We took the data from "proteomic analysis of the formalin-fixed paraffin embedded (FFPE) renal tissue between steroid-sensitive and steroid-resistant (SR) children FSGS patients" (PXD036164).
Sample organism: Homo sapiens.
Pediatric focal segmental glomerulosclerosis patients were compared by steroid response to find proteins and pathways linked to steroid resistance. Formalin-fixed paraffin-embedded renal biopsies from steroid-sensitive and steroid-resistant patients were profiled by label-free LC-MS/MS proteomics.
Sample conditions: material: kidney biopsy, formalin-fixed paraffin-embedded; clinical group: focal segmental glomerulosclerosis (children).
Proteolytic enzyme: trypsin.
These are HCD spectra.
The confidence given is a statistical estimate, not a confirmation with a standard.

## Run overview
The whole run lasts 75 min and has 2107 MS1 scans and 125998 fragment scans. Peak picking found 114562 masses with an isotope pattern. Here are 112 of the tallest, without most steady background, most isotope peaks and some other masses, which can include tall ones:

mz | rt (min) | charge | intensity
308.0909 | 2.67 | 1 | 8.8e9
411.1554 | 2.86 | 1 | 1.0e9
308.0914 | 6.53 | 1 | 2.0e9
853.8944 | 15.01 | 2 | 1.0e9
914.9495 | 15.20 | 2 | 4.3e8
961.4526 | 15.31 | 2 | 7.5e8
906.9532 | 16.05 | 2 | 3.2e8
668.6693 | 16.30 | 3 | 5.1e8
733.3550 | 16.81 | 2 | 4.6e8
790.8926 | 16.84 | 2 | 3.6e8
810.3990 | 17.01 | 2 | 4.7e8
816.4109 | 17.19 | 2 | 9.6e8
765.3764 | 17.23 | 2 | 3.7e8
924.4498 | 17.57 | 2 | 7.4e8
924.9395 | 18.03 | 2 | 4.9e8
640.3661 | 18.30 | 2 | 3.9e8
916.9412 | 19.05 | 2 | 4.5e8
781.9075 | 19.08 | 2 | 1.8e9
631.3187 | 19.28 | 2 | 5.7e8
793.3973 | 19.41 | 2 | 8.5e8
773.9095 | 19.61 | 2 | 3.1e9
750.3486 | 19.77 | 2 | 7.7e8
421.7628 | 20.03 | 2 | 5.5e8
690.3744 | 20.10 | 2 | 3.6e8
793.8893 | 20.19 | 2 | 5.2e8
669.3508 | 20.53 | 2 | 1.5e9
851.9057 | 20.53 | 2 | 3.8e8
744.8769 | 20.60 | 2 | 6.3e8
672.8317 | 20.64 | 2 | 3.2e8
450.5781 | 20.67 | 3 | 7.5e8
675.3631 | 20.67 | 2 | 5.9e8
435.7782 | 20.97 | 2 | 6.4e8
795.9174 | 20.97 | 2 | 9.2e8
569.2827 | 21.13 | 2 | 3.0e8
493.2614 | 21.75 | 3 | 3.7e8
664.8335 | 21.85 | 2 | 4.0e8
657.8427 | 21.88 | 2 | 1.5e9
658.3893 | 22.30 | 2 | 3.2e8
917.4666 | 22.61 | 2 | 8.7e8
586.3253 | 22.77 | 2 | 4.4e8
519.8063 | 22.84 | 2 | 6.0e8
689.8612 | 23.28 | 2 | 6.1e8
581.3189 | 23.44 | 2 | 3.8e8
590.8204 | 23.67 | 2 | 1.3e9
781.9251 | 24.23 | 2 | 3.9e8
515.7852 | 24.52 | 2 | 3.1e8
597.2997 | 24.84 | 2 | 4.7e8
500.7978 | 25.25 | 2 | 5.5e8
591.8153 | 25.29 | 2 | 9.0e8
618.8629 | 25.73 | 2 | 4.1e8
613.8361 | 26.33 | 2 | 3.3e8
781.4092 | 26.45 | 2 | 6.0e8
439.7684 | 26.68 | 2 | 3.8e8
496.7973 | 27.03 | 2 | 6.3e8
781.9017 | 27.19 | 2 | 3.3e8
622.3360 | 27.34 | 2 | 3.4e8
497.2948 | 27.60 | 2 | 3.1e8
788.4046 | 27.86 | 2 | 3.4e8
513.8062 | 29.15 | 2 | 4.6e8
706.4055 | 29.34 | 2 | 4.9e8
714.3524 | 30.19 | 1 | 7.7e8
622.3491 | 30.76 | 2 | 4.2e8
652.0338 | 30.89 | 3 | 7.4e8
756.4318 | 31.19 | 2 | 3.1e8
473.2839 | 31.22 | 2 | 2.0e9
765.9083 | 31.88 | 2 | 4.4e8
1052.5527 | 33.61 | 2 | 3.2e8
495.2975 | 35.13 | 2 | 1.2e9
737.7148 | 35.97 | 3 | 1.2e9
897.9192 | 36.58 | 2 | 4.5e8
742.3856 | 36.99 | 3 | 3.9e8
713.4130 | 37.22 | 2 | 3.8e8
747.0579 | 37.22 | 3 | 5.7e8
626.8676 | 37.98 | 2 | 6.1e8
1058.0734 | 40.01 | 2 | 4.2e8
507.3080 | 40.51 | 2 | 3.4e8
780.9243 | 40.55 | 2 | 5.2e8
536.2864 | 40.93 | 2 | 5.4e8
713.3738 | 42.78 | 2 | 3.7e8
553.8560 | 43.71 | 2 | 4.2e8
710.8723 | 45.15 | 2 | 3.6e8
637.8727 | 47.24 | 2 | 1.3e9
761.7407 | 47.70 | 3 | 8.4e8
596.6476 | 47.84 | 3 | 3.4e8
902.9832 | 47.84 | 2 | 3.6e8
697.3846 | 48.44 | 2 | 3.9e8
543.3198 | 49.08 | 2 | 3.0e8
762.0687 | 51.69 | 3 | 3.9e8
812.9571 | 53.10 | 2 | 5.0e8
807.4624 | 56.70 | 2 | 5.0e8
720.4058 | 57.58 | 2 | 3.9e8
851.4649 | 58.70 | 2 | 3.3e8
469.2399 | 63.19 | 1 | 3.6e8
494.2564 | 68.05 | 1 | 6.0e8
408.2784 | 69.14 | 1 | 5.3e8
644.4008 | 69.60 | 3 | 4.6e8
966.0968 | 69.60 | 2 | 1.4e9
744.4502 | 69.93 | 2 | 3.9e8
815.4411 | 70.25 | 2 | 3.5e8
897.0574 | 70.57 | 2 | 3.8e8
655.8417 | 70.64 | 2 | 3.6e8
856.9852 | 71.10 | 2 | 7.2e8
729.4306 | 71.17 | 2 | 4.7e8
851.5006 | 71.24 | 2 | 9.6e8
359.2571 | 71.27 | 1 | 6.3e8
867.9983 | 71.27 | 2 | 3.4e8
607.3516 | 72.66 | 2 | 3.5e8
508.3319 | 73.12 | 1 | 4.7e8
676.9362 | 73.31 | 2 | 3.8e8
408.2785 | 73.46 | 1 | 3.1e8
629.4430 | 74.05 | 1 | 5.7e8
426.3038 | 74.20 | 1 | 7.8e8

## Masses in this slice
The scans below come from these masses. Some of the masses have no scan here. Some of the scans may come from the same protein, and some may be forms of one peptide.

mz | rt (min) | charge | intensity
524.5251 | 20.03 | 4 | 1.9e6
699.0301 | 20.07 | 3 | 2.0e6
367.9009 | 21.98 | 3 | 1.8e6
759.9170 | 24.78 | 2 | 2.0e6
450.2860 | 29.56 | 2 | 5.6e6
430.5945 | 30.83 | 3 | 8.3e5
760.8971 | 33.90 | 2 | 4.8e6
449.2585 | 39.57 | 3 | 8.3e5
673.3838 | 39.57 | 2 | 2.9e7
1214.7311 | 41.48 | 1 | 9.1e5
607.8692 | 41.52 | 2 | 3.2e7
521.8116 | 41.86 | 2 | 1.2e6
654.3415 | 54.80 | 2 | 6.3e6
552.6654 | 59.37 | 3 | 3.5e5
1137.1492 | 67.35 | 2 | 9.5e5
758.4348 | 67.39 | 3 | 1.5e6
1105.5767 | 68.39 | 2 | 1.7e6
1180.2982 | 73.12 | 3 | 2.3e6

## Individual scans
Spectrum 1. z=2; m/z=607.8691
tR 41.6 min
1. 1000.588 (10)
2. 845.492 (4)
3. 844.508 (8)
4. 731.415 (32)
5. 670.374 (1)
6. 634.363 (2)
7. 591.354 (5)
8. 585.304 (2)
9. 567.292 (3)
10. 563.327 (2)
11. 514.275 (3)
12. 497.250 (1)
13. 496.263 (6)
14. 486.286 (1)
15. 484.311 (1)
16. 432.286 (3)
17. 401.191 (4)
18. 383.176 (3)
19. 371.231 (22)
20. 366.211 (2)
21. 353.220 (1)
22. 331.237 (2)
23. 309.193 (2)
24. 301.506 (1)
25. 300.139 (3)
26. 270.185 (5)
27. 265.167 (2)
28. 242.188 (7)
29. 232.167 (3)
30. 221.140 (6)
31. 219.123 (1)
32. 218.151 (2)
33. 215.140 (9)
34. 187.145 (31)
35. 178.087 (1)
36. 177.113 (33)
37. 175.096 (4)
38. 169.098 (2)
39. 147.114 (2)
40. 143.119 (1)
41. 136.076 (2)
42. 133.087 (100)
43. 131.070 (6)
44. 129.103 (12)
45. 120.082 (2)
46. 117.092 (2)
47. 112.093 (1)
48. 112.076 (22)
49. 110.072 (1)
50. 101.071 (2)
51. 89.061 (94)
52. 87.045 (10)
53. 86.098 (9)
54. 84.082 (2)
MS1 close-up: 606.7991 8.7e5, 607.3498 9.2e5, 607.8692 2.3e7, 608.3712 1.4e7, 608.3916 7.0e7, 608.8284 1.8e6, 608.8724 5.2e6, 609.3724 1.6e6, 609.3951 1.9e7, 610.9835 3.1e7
Peak labels:
mz,ion
84.082,imm. K-NH3
86.098,imm. L/I
129.103,y1-H2O
147.114,y1
242.188,b2
353.220,b3-H2O
366.211,y6^2
371.231,b3
484.311,b4
731.415,y6
844.508,y7
Interpretation: KIELGWEVIK (90%)

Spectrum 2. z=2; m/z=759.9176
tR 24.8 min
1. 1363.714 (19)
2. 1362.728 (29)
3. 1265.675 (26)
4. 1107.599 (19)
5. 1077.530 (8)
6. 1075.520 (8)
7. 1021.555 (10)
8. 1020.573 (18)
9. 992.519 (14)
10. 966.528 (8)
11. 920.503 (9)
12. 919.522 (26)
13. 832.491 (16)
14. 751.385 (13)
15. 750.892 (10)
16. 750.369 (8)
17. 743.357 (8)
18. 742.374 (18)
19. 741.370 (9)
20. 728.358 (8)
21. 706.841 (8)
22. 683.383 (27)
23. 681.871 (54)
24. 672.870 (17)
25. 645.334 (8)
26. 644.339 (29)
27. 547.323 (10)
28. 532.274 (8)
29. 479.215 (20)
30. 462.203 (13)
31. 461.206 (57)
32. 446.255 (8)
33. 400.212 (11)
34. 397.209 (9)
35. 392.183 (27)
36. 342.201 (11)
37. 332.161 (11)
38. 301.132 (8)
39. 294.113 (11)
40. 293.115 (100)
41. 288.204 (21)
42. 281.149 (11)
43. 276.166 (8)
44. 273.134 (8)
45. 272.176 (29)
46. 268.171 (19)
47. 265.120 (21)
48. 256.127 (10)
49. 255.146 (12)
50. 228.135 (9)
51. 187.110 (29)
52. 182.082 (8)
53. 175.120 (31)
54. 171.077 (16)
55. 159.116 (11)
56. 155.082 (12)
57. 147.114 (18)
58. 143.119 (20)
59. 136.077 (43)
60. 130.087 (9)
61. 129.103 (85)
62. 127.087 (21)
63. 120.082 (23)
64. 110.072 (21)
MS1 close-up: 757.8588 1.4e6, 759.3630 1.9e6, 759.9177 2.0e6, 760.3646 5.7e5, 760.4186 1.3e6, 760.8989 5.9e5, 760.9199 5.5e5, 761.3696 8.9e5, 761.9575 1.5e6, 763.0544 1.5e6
Peak labels:
mz,ion
129.103,a1
175.120,y1
276.166,y2
547.323,y5
672.870,y14-H2O^2
681.871,y14^2
832.491,y8
919.522,y9
1020.573,y10
1107.599,y11
1265.675,y13
1362.728,y14
Interpretation: (cam)-VPGTSTSATLTGLTR (85%)

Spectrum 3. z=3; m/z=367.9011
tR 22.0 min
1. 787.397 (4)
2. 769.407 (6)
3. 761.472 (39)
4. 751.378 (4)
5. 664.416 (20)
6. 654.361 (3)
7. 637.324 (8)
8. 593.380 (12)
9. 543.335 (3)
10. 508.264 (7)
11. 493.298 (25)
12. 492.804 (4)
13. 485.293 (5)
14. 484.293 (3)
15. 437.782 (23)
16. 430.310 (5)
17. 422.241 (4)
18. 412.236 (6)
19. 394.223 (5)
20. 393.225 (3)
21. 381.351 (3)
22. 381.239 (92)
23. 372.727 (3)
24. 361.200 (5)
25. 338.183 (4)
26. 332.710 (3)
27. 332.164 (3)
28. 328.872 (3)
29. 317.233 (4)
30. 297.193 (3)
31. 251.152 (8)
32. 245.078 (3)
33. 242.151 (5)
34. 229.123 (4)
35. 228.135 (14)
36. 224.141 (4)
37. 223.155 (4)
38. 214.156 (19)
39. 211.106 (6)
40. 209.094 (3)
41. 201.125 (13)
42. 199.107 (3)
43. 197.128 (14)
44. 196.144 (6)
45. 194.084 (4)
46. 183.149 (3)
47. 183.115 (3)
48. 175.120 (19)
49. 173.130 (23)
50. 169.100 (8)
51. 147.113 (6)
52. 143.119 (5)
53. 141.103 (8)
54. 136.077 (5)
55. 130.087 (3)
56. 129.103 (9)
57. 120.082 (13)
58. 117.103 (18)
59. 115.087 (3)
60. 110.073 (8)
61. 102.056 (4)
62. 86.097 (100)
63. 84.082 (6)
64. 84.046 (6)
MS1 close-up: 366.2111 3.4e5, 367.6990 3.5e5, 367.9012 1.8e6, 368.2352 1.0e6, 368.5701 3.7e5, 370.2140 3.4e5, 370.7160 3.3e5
Peak labels:
mz,ion
84.046,imm. Q-NH3
86.097,imm. L/I
136.077,imm. Y
175.120,y1
211.106,b2-NH3
214.156,internal QL-CO
228.135,b2
242.151,internal QL
297.193,y4^2
317.233,y2
332.164,internal PAY
332.710,y5^2
372.727,y6-NH3^2
381.239,y6^2
430.310,y3
437.782,y7^2
493.298,y8-NH3^2
593.380,y4
654.361,b6-H2O
664.416,y5
761.472,y6
Interpretation: VQLPAYLK(me)R (90%)

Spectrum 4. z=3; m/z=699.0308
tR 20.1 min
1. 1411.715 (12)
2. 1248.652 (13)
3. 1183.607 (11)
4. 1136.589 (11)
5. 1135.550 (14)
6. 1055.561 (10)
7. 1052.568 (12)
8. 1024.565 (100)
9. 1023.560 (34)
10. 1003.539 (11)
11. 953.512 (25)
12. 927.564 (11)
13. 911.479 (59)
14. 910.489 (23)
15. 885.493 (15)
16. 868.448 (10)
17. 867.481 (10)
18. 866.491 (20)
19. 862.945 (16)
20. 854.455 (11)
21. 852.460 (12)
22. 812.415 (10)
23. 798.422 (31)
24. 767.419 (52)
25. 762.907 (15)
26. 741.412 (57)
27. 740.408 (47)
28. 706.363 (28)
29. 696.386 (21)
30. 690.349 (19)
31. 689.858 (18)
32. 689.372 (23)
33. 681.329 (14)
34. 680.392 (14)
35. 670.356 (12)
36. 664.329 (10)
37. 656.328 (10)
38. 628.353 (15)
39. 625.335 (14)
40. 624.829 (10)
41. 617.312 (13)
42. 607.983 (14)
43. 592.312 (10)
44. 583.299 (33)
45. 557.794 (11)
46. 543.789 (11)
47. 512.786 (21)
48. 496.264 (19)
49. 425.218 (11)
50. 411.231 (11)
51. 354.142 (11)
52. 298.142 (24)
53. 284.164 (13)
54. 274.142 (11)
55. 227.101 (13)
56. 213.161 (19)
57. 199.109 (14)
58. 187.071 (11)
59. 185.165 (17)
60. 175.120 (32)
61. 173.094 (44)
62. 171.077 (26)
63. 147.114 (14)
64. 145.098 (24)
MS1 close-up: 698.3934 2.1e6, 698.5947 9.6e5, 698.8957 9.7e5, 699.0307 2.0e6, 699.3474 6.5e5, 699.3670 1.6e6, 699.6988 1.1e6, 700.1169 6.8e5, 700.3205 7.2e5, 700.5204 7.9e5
Peak labels:
mz,ion
145.098,a2
173.094,b2
175.120,y1
274.142,b3
298.142,internal PEA
425.218,internal TSHV
496.264,y4
583.299,y5
607.983,y17^3
624.829,y12^2
625.335,y12^2 isotope
696.386,y6
706.363,y13^2
762.907,y14^2
767.419,y7
798.422,y15^2
862.945,y16^2
866.491,y8
911.479,y17^2
1003.539,y9
1248.652,y12
1411.715,y13
Interpretation: TATPEAIYGTSHVAISPSHR (99%)

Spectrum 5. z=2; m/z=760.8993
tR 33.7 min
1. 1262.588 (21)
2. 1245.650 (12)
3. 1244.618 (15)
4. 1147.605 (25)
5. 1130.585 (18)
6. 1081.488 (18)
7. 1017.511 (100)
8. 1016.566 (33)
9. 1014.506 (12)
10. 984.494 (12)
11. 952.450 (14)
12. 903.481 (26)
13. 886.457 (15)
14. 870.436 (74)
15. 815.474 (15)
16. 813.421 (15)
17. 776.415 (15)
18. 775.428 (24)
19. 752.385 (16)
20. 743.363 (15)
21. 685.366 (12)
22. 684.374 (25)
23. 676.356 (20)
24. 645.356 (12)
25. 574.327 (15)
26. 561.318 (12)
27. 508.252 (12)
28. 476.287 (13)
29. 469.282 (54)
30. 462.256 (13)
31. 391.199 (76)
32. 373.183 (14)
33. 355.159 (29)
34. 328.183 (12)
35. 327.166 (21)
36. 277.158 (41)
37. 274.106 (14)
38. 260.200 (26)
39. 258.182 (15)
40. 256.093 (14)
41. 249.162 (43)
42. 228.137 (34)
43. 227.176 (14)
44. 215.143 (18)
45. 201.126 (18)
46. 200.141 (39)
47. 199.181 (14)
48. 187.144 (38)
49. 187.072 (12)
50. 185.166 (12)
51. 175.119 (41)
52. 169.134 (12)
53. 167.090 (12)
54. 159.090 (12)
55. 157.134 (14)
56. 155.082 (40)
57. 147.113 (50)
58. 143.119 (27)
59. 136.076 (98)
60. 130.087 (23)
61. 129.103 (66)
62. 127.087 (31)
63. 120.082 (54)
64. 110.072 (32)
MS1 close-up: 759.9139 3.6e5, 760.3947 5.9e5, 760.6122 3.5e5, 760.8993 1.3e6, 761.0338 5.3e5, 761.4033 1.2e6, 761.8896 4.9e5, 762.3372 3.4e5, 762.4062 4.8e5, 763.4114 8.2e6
Peak labels: none made
Interpretation: no peptide assigned

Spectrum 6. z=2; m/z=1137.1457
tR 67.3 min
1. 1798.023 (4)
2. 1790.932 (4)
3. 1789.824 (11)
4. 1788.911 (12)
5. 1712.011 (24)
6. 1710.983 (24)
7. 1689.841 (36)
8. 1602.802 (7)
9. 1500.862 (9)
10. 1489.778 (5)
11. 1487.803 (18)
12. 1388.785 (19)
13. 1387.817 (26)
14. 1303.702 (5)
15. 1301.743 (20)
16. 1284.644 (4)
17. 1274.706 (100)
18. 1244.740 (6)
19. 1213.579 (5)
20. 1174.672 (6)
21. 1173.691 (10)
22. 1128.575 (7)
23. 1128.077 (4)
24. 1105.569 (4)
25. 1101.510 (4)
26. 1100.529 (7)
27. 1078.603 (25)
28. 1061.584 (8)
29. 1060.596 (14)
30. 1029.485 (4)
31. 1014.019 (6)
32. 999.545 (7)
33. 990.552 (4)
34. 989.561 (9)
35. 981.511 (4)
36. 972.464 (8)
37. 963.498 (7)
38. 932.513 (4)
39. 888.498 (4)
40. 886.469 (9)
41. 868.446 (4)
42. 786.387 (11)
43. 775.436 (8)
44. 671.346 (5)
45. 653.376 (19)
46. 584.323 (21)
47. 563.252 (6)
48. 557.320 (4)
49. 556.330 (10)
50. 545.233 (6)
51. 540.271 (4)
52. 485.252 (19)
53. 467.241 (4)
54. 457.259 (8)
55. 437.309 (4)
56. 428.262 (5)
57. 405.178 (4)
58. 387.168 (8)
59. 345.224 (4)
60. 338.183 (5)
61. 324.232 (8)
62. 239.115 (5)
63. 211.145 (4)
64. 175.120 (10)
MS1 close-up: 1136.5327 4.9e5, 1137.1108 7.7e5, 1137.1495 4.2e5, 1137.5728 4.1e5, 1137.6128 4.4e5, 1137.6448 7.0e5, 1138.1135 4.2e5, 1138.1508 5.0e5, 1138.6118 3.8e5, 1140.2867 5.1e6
Peak labels:
mz,ion
175.120,y1
211.145,internal PL
387.168,b3-H2O
405.178,b3
428.262,y4
545.233,b5-H2O
556.330,y5
563.252,b5
653.376,y6
868.446,b8-H2O
886.469,b8
990.552,y19-NH3^2
999.545,b9
1060.596,y10-H2O
1061.584,y10-NH3
1078.603,y10
1274.706,y12
1387.817,y13
1500.862,y14
1798.023,y17
Interpretation: EFQASPLLLPVPTQVPQPVGR (99%)
Probably mixed in: FVTHVSDWGALATISTLEAVR, 2+, precursor 1137.11. Ions: y3 345.224, b4 485.252, b5 584.323, y7 775.436, b8 972.464, y9 989.561, b9 1029.485, y11 1173.691, b12 1284.644, y13 1301.743

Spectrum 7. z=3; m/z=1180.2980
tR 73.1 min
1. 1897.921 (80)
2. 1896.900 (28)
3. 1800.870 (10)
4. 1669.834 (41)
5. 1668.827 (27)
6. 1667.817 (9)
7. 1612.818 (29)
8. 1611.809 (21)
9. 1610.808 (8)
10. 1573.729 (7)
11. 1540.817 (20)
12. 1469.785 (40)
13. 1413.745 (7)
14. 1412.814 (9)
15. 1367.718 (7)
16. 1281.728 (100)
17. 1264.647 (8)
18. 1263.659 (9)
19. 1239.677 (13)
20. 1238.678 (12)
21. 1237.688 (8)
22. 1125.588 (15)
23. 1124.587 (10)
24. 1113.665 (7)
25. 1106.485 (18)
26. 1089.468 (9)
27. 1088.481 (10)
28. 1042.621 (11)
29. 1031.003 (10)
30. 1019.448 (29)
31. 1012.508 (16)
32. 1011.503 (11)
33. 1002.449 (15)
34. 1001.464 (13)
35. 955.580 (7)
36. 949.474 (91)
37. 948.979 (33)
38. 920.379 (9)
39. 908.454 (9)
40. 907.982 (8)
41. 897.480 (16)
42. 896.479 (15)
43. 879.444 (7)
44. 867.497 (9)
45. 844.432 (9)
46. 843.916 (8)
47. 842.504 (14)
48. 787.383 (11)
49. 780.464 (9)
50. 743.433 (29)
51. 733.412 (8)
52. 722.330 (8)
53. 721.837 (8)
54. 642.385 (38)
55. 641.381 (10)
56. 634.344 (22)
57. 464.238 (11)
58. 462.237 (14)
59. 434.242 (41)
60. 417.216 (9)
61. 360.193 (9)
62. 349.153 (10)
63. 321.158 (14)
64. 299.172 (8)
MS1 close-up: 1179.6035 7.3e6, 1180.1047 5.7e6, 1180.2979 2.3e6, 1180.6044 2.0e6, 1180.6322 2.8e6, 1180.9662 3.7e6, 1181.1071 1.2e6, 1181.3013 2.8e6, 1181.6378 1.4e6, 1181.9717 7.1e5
Peak labels:
mz,ion
641.381,y13^2
642.385,y6
743.433,y7
842.504,y8
920.379,b9
955.580,y9
1019.448,b10
1042.621,y10
1088.481,b11-H2O
1089.468,b11-NH3
1106.485,b11
1113.665,y11
1281.728,y13
1412.814,y14
1469.785,y15
1540.817,y16
1573.729,b16
1668.827,b17-H2O
1669.834,b17-NH3
Interpretation: ASFANEDGQVSPGSLLLAGAIAGMPAASLVTPADVIK (90%)

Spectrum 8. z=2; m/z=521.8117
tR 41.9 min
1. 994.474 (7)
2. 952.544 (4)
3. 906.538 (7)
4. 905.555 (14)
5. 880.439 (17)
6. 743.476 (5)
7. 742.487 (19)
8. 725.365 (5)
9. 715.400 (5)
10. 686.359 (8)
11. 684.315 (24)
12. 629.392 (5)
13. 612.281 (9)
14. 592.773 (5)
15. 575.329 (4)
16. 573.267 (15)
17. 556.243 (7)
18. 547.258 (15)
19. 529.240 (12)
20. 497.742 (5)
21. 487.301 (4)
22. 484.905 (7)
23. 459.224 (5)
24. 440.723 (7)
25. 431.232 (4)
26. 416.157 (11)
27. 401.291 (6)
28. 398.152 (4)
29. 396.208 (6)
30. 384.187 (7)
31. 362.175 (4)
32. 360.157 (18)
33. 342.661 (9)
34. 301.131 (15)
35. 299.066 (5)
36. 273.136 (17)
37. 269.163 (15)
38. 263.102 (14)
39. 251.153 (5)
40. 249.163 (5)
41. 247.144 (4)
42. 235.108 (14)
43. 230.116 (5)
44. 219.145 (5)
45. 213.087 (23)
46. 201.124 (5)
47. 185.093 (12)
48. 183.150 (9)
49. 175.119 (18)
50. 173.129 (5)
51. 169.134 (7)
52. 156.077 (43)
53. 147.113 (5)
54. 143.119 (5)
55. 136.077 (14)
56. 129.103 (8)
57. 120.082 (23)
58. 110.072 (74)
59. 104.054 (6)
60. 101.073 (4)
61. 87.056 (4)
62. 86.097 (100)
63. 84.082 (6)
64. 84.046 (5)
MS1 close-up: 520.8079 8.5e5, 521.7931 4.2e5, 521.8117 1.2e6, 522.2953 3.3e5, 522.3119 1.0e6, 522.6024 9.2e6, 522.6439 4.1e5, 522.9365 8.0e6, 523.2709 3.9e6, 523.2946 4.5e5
Peak labels:
mz,ion
86.097,imm. L/I
110.072,imm. H
136.077,imm. Y
175.119,y1
273.136,a2
301.131,b2
396.208,b3-H2O
401.291,y3
629.392,y5
742.487,y6
905.555,y7
Interpretation: HYILDLLR (99%)

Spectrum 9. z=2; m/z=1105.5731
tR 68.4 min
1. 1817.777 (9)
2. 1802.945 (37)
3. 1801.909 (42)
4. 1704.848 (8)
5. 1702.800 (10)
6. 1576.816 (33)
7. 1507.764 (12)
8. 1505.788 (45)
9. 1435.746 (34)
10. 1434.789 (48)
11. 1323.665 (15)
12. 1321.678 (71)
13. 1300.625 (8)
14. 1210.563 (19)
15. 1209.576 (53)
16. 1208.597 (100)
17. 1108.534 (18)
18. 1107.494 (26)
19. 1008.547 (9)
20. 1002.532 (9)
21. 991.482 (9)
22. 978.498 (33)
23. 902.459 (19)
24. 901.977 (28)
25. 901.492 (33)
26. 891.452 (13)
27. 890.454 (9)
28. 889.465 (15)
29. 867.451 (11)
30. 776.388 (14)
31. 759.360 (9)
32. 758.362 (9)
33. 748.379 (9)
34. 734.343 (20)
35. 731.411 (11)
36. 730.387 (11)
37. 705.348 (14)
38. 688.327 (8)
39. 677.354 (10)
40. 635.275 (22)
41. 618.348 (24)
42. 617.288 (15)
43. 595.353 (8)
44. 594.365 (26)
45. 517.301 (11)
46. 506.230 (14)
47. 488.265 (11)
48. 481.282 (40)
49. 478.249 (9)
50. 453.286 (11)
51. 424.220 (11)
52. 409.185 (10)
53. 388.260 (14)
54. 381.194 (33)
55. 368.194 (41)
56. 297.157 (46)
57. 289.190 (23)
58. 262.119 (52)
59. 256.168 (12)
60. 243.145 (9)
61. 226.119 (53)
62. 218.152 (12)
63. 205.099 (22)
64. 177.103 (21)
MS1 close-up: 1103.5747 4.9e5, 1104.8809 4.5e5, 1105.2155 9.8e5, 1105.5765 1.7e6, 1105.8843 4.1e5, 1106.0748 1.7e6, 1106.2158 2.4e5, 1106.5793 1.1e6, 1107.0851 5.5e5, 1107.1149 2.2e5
Peak labels:
mz,ion
177.103,a2
205.099,b2
218.152,y2
226.119,internal PQ
256.168,internal AAL
262.119,b3
289.190,y3
297.157,internal PQA
368.194,internal PQAA
381.194,a4
388.260,y4
409.185,b4
478.249,a5
481.282,internal PQAAL
506.230,b5
517.301,y5
594.365,internal PQAALI
618.348,y6
705.348,b7
748.379,a8
758.362,b8-H2O
759.360,b8-NH3
776.388,b8
889.465,b9
891.452,y8
901.492,y17^2
978.498,y9
1002.532,b10
1208.597,y11
1321.678,y12
1505.788,y14
1576.816,y15
1801.909,y17
Interpretation: GFGFPQAALITESC(cam)ITEVAAK (99%)

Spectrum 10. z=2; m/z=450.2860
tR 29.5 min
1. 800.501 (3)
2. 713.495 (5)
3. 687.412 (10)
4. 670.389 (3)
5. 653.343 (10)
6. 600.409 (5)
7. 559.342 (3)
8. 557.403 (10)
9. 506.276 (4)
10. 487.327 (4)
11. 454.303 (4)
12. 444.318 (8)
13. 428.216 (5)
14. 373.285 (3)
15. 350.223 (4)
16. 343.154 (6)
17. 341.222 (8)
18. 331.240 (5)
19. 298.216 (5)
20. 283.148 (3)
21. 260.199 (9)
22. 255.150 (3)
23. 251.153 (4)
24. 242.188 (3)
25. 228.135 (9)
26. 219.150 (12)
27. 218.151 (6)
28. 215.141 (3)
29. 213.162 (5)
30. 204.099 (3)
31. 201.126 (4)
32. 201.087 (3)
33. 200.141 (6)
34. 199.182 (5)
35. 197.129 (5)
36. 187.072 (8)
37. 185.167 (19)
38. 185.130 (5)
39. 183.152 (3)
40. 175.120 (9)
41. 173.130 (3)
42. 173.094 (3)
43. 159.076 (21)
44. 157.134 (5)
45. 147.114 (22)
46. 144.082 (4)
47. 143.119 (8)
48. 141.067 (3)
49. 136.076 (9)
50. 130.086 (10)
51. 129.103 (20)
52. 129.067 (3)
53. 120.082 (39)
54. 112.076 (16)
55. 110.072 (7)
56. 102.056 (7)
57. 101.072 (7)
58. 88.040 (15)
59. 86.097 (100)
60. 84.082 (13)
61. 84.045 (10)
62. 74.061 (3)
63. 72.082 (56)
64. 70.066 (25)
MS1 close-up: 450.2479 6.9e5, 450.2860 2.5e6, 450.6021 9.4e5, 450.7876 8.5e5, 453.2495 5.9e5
Peak labels:
mz,ion
72.082,imm. V
74.061,imm. T
84.045,imm. Q-NH3
84.082,imm. K-NH3
86.097,imm. L/I
101.072,imm. Q
102.056,a1
129.103,y1-H2O
130.086,y1-NH3
147.114,y1
159.076,a2
187.072,b2
242.188,y2-H2O
260.199,y2
341.222,internal IQV
373.285,y3
428.216,b4
454.303,internal IQVL
600.409,y5
713.495,y6
Interpretation: (fo)-TGIQVLLK (65%); else LVENILAK (5%)

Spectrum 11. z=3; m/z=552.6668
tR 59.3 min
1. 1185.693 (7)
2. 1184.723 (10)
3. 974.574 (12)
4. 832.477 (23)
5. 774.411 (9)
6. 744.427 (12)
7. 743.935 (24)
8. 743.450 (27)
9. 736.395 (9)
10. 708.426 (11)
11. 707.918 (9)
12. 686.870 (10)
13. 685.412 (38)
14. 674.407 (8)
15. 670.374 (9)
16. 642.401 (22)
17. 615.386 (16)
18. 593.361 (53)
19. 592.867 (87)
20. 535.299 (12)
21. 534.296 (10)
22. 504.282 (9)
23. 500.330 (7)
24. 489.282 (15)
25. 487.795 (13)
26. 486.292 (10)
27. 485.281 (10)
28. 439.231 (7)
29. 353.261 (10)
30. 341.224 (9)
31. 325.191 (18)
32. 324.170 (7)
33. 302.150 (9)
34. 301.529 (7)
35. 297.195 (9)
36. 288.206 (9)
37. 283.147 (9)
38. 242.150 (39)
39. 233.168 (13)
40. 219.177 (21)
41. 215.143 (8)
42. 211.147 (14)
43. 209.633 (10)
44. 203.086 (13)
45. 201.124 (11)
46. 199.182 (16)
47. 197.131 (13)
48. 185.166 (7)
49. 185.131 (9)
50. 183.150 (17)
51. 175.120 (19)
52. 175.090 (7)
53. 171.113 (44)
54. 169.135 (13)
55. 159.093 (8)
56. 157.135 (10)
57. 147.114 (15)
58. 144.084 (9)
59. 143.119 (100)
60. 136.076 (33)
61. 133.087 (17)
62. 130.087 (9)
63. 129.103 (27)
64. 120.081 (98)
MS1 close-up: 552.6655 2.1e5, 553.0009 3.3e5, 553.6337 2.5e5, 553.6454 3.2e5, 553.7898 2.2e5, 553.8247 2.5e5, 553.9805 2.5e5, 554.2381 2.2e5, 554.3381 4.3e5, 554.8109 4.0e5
Peak labels:
mz,ion
120.081,imm. F
143.119,a2
157.135,internal LA-CO
169.135,internal VP-CO
171.113,b2
175.090,internal AM-CO
175.120,y1
183.150,internal PL-CO
185.131,internal LA
197.131,internal VP
203.086,internal AM
211.147,internal PL
242.150,b3
302.150,y3-NH3
486.292,b9^2
487.795,y9^2
489.282,y5
500.330,internal PLK(me)F
592.867,y11^2
642.401,y12^2
685.412,y7
707.918,y13^2
708.426,y13^2 isotope
743.450,y14^2
832.477,y8
974.574,y9
1184.723,y11
Interpretation: GLAMVPLK(me)FPVGLGSR (90%)

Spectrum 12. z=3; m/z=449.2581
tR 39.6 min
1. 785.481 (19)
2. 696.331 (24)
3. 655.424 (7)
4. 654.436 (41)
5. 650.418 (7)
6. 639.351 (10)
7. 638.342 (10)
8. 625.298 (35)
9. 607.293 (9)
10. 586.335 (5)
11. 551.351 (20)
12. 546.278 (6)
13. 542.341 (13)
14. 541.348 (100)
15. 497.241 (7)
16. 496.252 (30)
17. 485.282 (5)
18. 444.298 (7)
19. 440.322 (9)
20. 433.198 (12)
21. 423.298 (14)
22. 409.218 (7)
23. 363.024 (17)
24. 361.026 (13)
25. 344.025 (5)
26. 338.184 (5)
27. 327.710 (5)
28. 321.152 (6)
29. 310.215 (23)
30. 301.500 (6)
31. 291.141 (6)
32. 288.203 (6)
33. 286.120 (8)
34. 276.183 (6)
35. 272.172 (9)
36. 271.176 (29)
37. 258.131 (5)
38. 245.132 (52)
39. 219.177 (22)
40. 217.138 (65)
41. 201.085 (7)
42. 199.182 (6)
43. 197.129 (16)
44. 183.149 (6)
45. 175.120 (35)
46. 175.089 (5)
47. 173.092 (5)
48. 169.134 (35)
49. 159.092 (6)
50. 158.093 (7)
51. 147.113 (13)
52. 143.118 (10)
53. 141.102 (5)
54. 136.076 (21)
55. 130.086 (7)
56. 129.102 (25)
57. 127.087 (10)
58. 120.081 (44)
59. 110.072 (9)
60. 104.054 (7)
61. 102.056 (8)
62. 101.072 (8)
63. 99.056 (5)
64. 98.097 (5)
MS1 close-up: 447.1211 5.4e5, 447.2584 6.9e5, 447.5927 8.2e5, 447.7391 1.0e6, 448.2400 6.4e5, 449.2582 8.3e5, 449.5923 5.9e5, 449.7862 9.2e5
Peak labels:
mz,ion
101.072,imm. Q
102.056,imm. E
136.076,imm. Y
158.093,y1-NH3
169.134,a2
175.120,y1
197.129,b2
310.215,b3
321.152,y2-NH3
338.184,y2
409.218,y3
423.298,b4
496.252,y4
551.351,b5
607.293,y5-H2O
625.298,y5
650.418,b6
696.331,y6
Interpretation: PVLLQVAESAYR (99%)

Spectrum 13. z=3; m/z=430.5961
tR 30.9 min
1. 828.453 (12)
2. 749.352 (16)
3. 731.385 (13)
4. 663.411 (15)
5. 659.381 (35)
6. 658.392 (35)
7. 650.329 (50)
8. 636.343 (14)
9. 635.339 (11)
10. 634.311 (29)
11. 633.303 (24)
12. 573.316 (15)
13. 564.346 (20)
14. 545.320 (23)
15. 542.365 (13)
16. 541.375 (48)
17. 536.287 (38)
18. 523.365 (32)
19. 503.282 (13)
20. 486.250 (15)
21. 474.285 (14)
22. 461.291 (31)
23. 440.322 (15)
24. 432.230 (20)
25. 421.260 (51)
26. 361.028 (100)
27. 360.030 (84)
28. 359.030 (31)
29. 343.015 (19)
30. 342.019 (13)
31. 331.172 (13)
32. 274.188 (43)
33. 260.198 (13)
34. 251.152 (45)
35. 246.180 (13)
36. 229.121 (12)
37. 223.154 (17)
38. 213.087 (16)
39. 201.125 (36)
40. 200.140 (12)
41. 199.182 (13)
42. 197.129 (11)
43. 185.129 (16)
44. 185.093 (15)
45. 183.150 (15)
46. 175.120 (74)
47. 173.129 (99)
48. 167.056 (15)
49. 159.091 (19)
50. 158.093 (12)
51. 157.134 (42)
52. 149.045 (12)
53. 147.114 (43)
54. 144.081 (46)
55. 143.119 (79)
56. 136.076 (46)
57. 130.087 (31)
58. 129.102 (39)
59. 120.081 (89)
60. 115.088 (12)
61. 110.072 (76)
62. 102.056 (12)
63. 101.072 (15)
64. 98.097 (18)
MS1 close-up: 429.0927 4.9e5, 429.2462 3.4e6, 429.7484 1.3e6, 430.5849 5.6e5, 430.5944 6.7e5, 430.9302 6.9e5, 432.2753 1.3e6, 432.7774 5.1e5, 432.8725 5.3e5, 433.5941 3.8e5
Peak labels:
mz,ion
120.081,imm. F
157.134,a2
158.093,y1-NH3
175.120,y1
185.129,b2
274.188,y2
421.260,y3
440.322,b4
523.365,b5-H2O
536.287,y4
541.375,b5
633.303,y5-NH3
650.329,y5
731.385,y6-H2O
Interpretation: AIK(me)LTVNDFVR (85%)

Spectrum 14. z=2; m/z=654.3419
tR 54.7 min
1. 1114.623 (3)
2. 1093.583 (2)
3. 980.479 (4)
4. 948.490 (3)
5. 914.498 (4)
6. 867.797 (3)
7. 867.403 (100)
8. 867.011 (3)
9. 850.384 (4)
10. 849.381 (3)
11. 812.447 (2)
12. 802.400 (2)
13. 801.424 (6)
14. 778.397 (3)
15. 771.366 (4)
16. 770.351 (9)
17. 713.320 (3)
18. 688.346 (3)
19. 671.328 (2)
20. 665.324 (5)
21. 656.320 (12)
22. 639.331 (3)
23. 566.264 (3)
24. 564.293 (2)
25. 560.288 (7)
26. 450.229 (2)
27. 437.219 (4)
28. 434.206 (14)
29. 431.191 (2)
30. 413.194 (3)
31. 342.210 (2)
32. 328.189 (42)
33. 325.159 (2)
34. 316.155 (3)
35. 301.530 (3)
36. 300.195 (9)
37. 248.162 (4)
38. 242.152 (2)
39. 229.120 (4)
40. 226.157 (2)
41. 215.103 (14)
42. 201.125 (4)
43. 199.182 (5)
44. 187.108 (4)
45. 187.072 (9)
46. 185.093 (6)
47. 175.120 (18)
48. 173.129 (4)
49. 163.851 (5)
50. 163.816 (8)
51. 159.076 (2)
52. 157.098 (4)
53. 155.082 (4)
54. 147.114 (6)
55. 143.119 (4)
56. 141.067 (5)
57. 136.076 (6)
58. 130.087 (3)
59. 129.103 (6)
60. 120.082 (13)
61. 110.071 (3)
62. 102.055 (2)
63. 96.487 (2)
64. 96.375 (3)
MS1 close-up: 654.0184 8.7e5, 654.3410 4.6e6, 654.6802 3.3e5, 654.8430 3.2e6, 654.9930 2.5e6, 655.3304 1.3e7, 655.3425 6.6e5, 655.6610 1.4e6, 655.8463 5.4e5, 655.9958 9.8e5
Peak labels:
mz,ion
102.055,imm. E
120.082,imm. F
155.082,internal PG
175.120,y1
187.108,a2
201.125,internal DI-CO
215.103,b2
229.120,internal DI
300.195,a3
328.189,b3
434.206,y7^2
437.219,y3
566.264,y4
713.320,y5
770.351,y6
849.381,y7-H2O
850.384,y7-NH3
867.403,y7
980.479,y8
1093.583,y9
Interpretation: VDIIPGFEFDR (99%)

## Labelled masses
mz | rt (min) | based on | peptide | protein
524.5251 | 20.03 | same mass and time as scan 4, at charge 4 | TATPEAIYGTSHVAISPSHR | LARS2
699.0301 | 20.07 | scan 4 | TATPEAIYGTSHVAISPSHR | LARS2
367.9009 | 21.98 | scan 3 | VQLPAYLK(me)R | CISD2
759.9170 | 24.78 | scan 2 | (cam)-VPGTSTSATLTGLTR | FN1
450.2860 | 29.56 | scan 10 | (fo)-TGIQVLLK (uncertain) | CLUH, if the peptide is right
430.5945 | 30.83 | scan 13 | AIK(me)LTVNDFVR | SLC25A13 (or a close relative)
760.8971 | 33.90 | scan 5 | unlabelled | -
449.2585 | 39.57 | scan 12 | PVLLQVAESAYR | SLC25A13
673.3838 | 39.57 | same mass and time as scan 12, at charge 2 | PVLLQVAESAYR | SLC25A13
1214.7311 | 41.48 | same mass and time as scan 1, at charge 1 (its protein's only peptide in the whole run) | KIELGWEVIK | ATM (rests on one peptide)
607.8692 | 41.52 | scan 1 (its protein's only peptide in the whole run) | KIELGWEVIK | ATM (rests on one peptide)
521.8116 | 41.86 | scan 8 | HYILDLLR | CLUH
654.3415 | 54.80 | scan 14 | VDIIPGFEFDR | RNPEP
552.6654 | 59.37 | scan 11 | GLAMVPLK(me)FPVGLGSR | AOX1
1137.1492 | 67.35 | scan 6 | EFQASPLLLPVPTQVPQPVGR | CCDC22
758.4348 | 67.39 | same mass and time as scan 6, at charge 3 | EFQASPLLLPVPTQVPQPVGR | CCDC22
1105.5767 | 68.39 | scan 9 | GFGFPQAALITESC(cam)ITEVAAK | AOX1
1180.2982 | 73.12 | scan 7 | ASFANEDGQVSPGSLLLAGAIAGMPAASLVTPADVIK | SLC25A13

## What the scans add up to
- Scans 7, 12 and 13: 3 peptides of Electrogenic aspartate/glutamate antiporter SLC25A13, mitochondrial (SLC25A13, Q9UJS0). These scans cover residues 320-331, 406-416 and 509-545 of its 675 residues. 1 of the peptides could also come from a close relative.
- Scans 9 and 11: 2 peptides of Aldehyde oxidase (AOX1, Q06278). These scans cover residues 922-942 and 1006-1021 of its 1338 residues.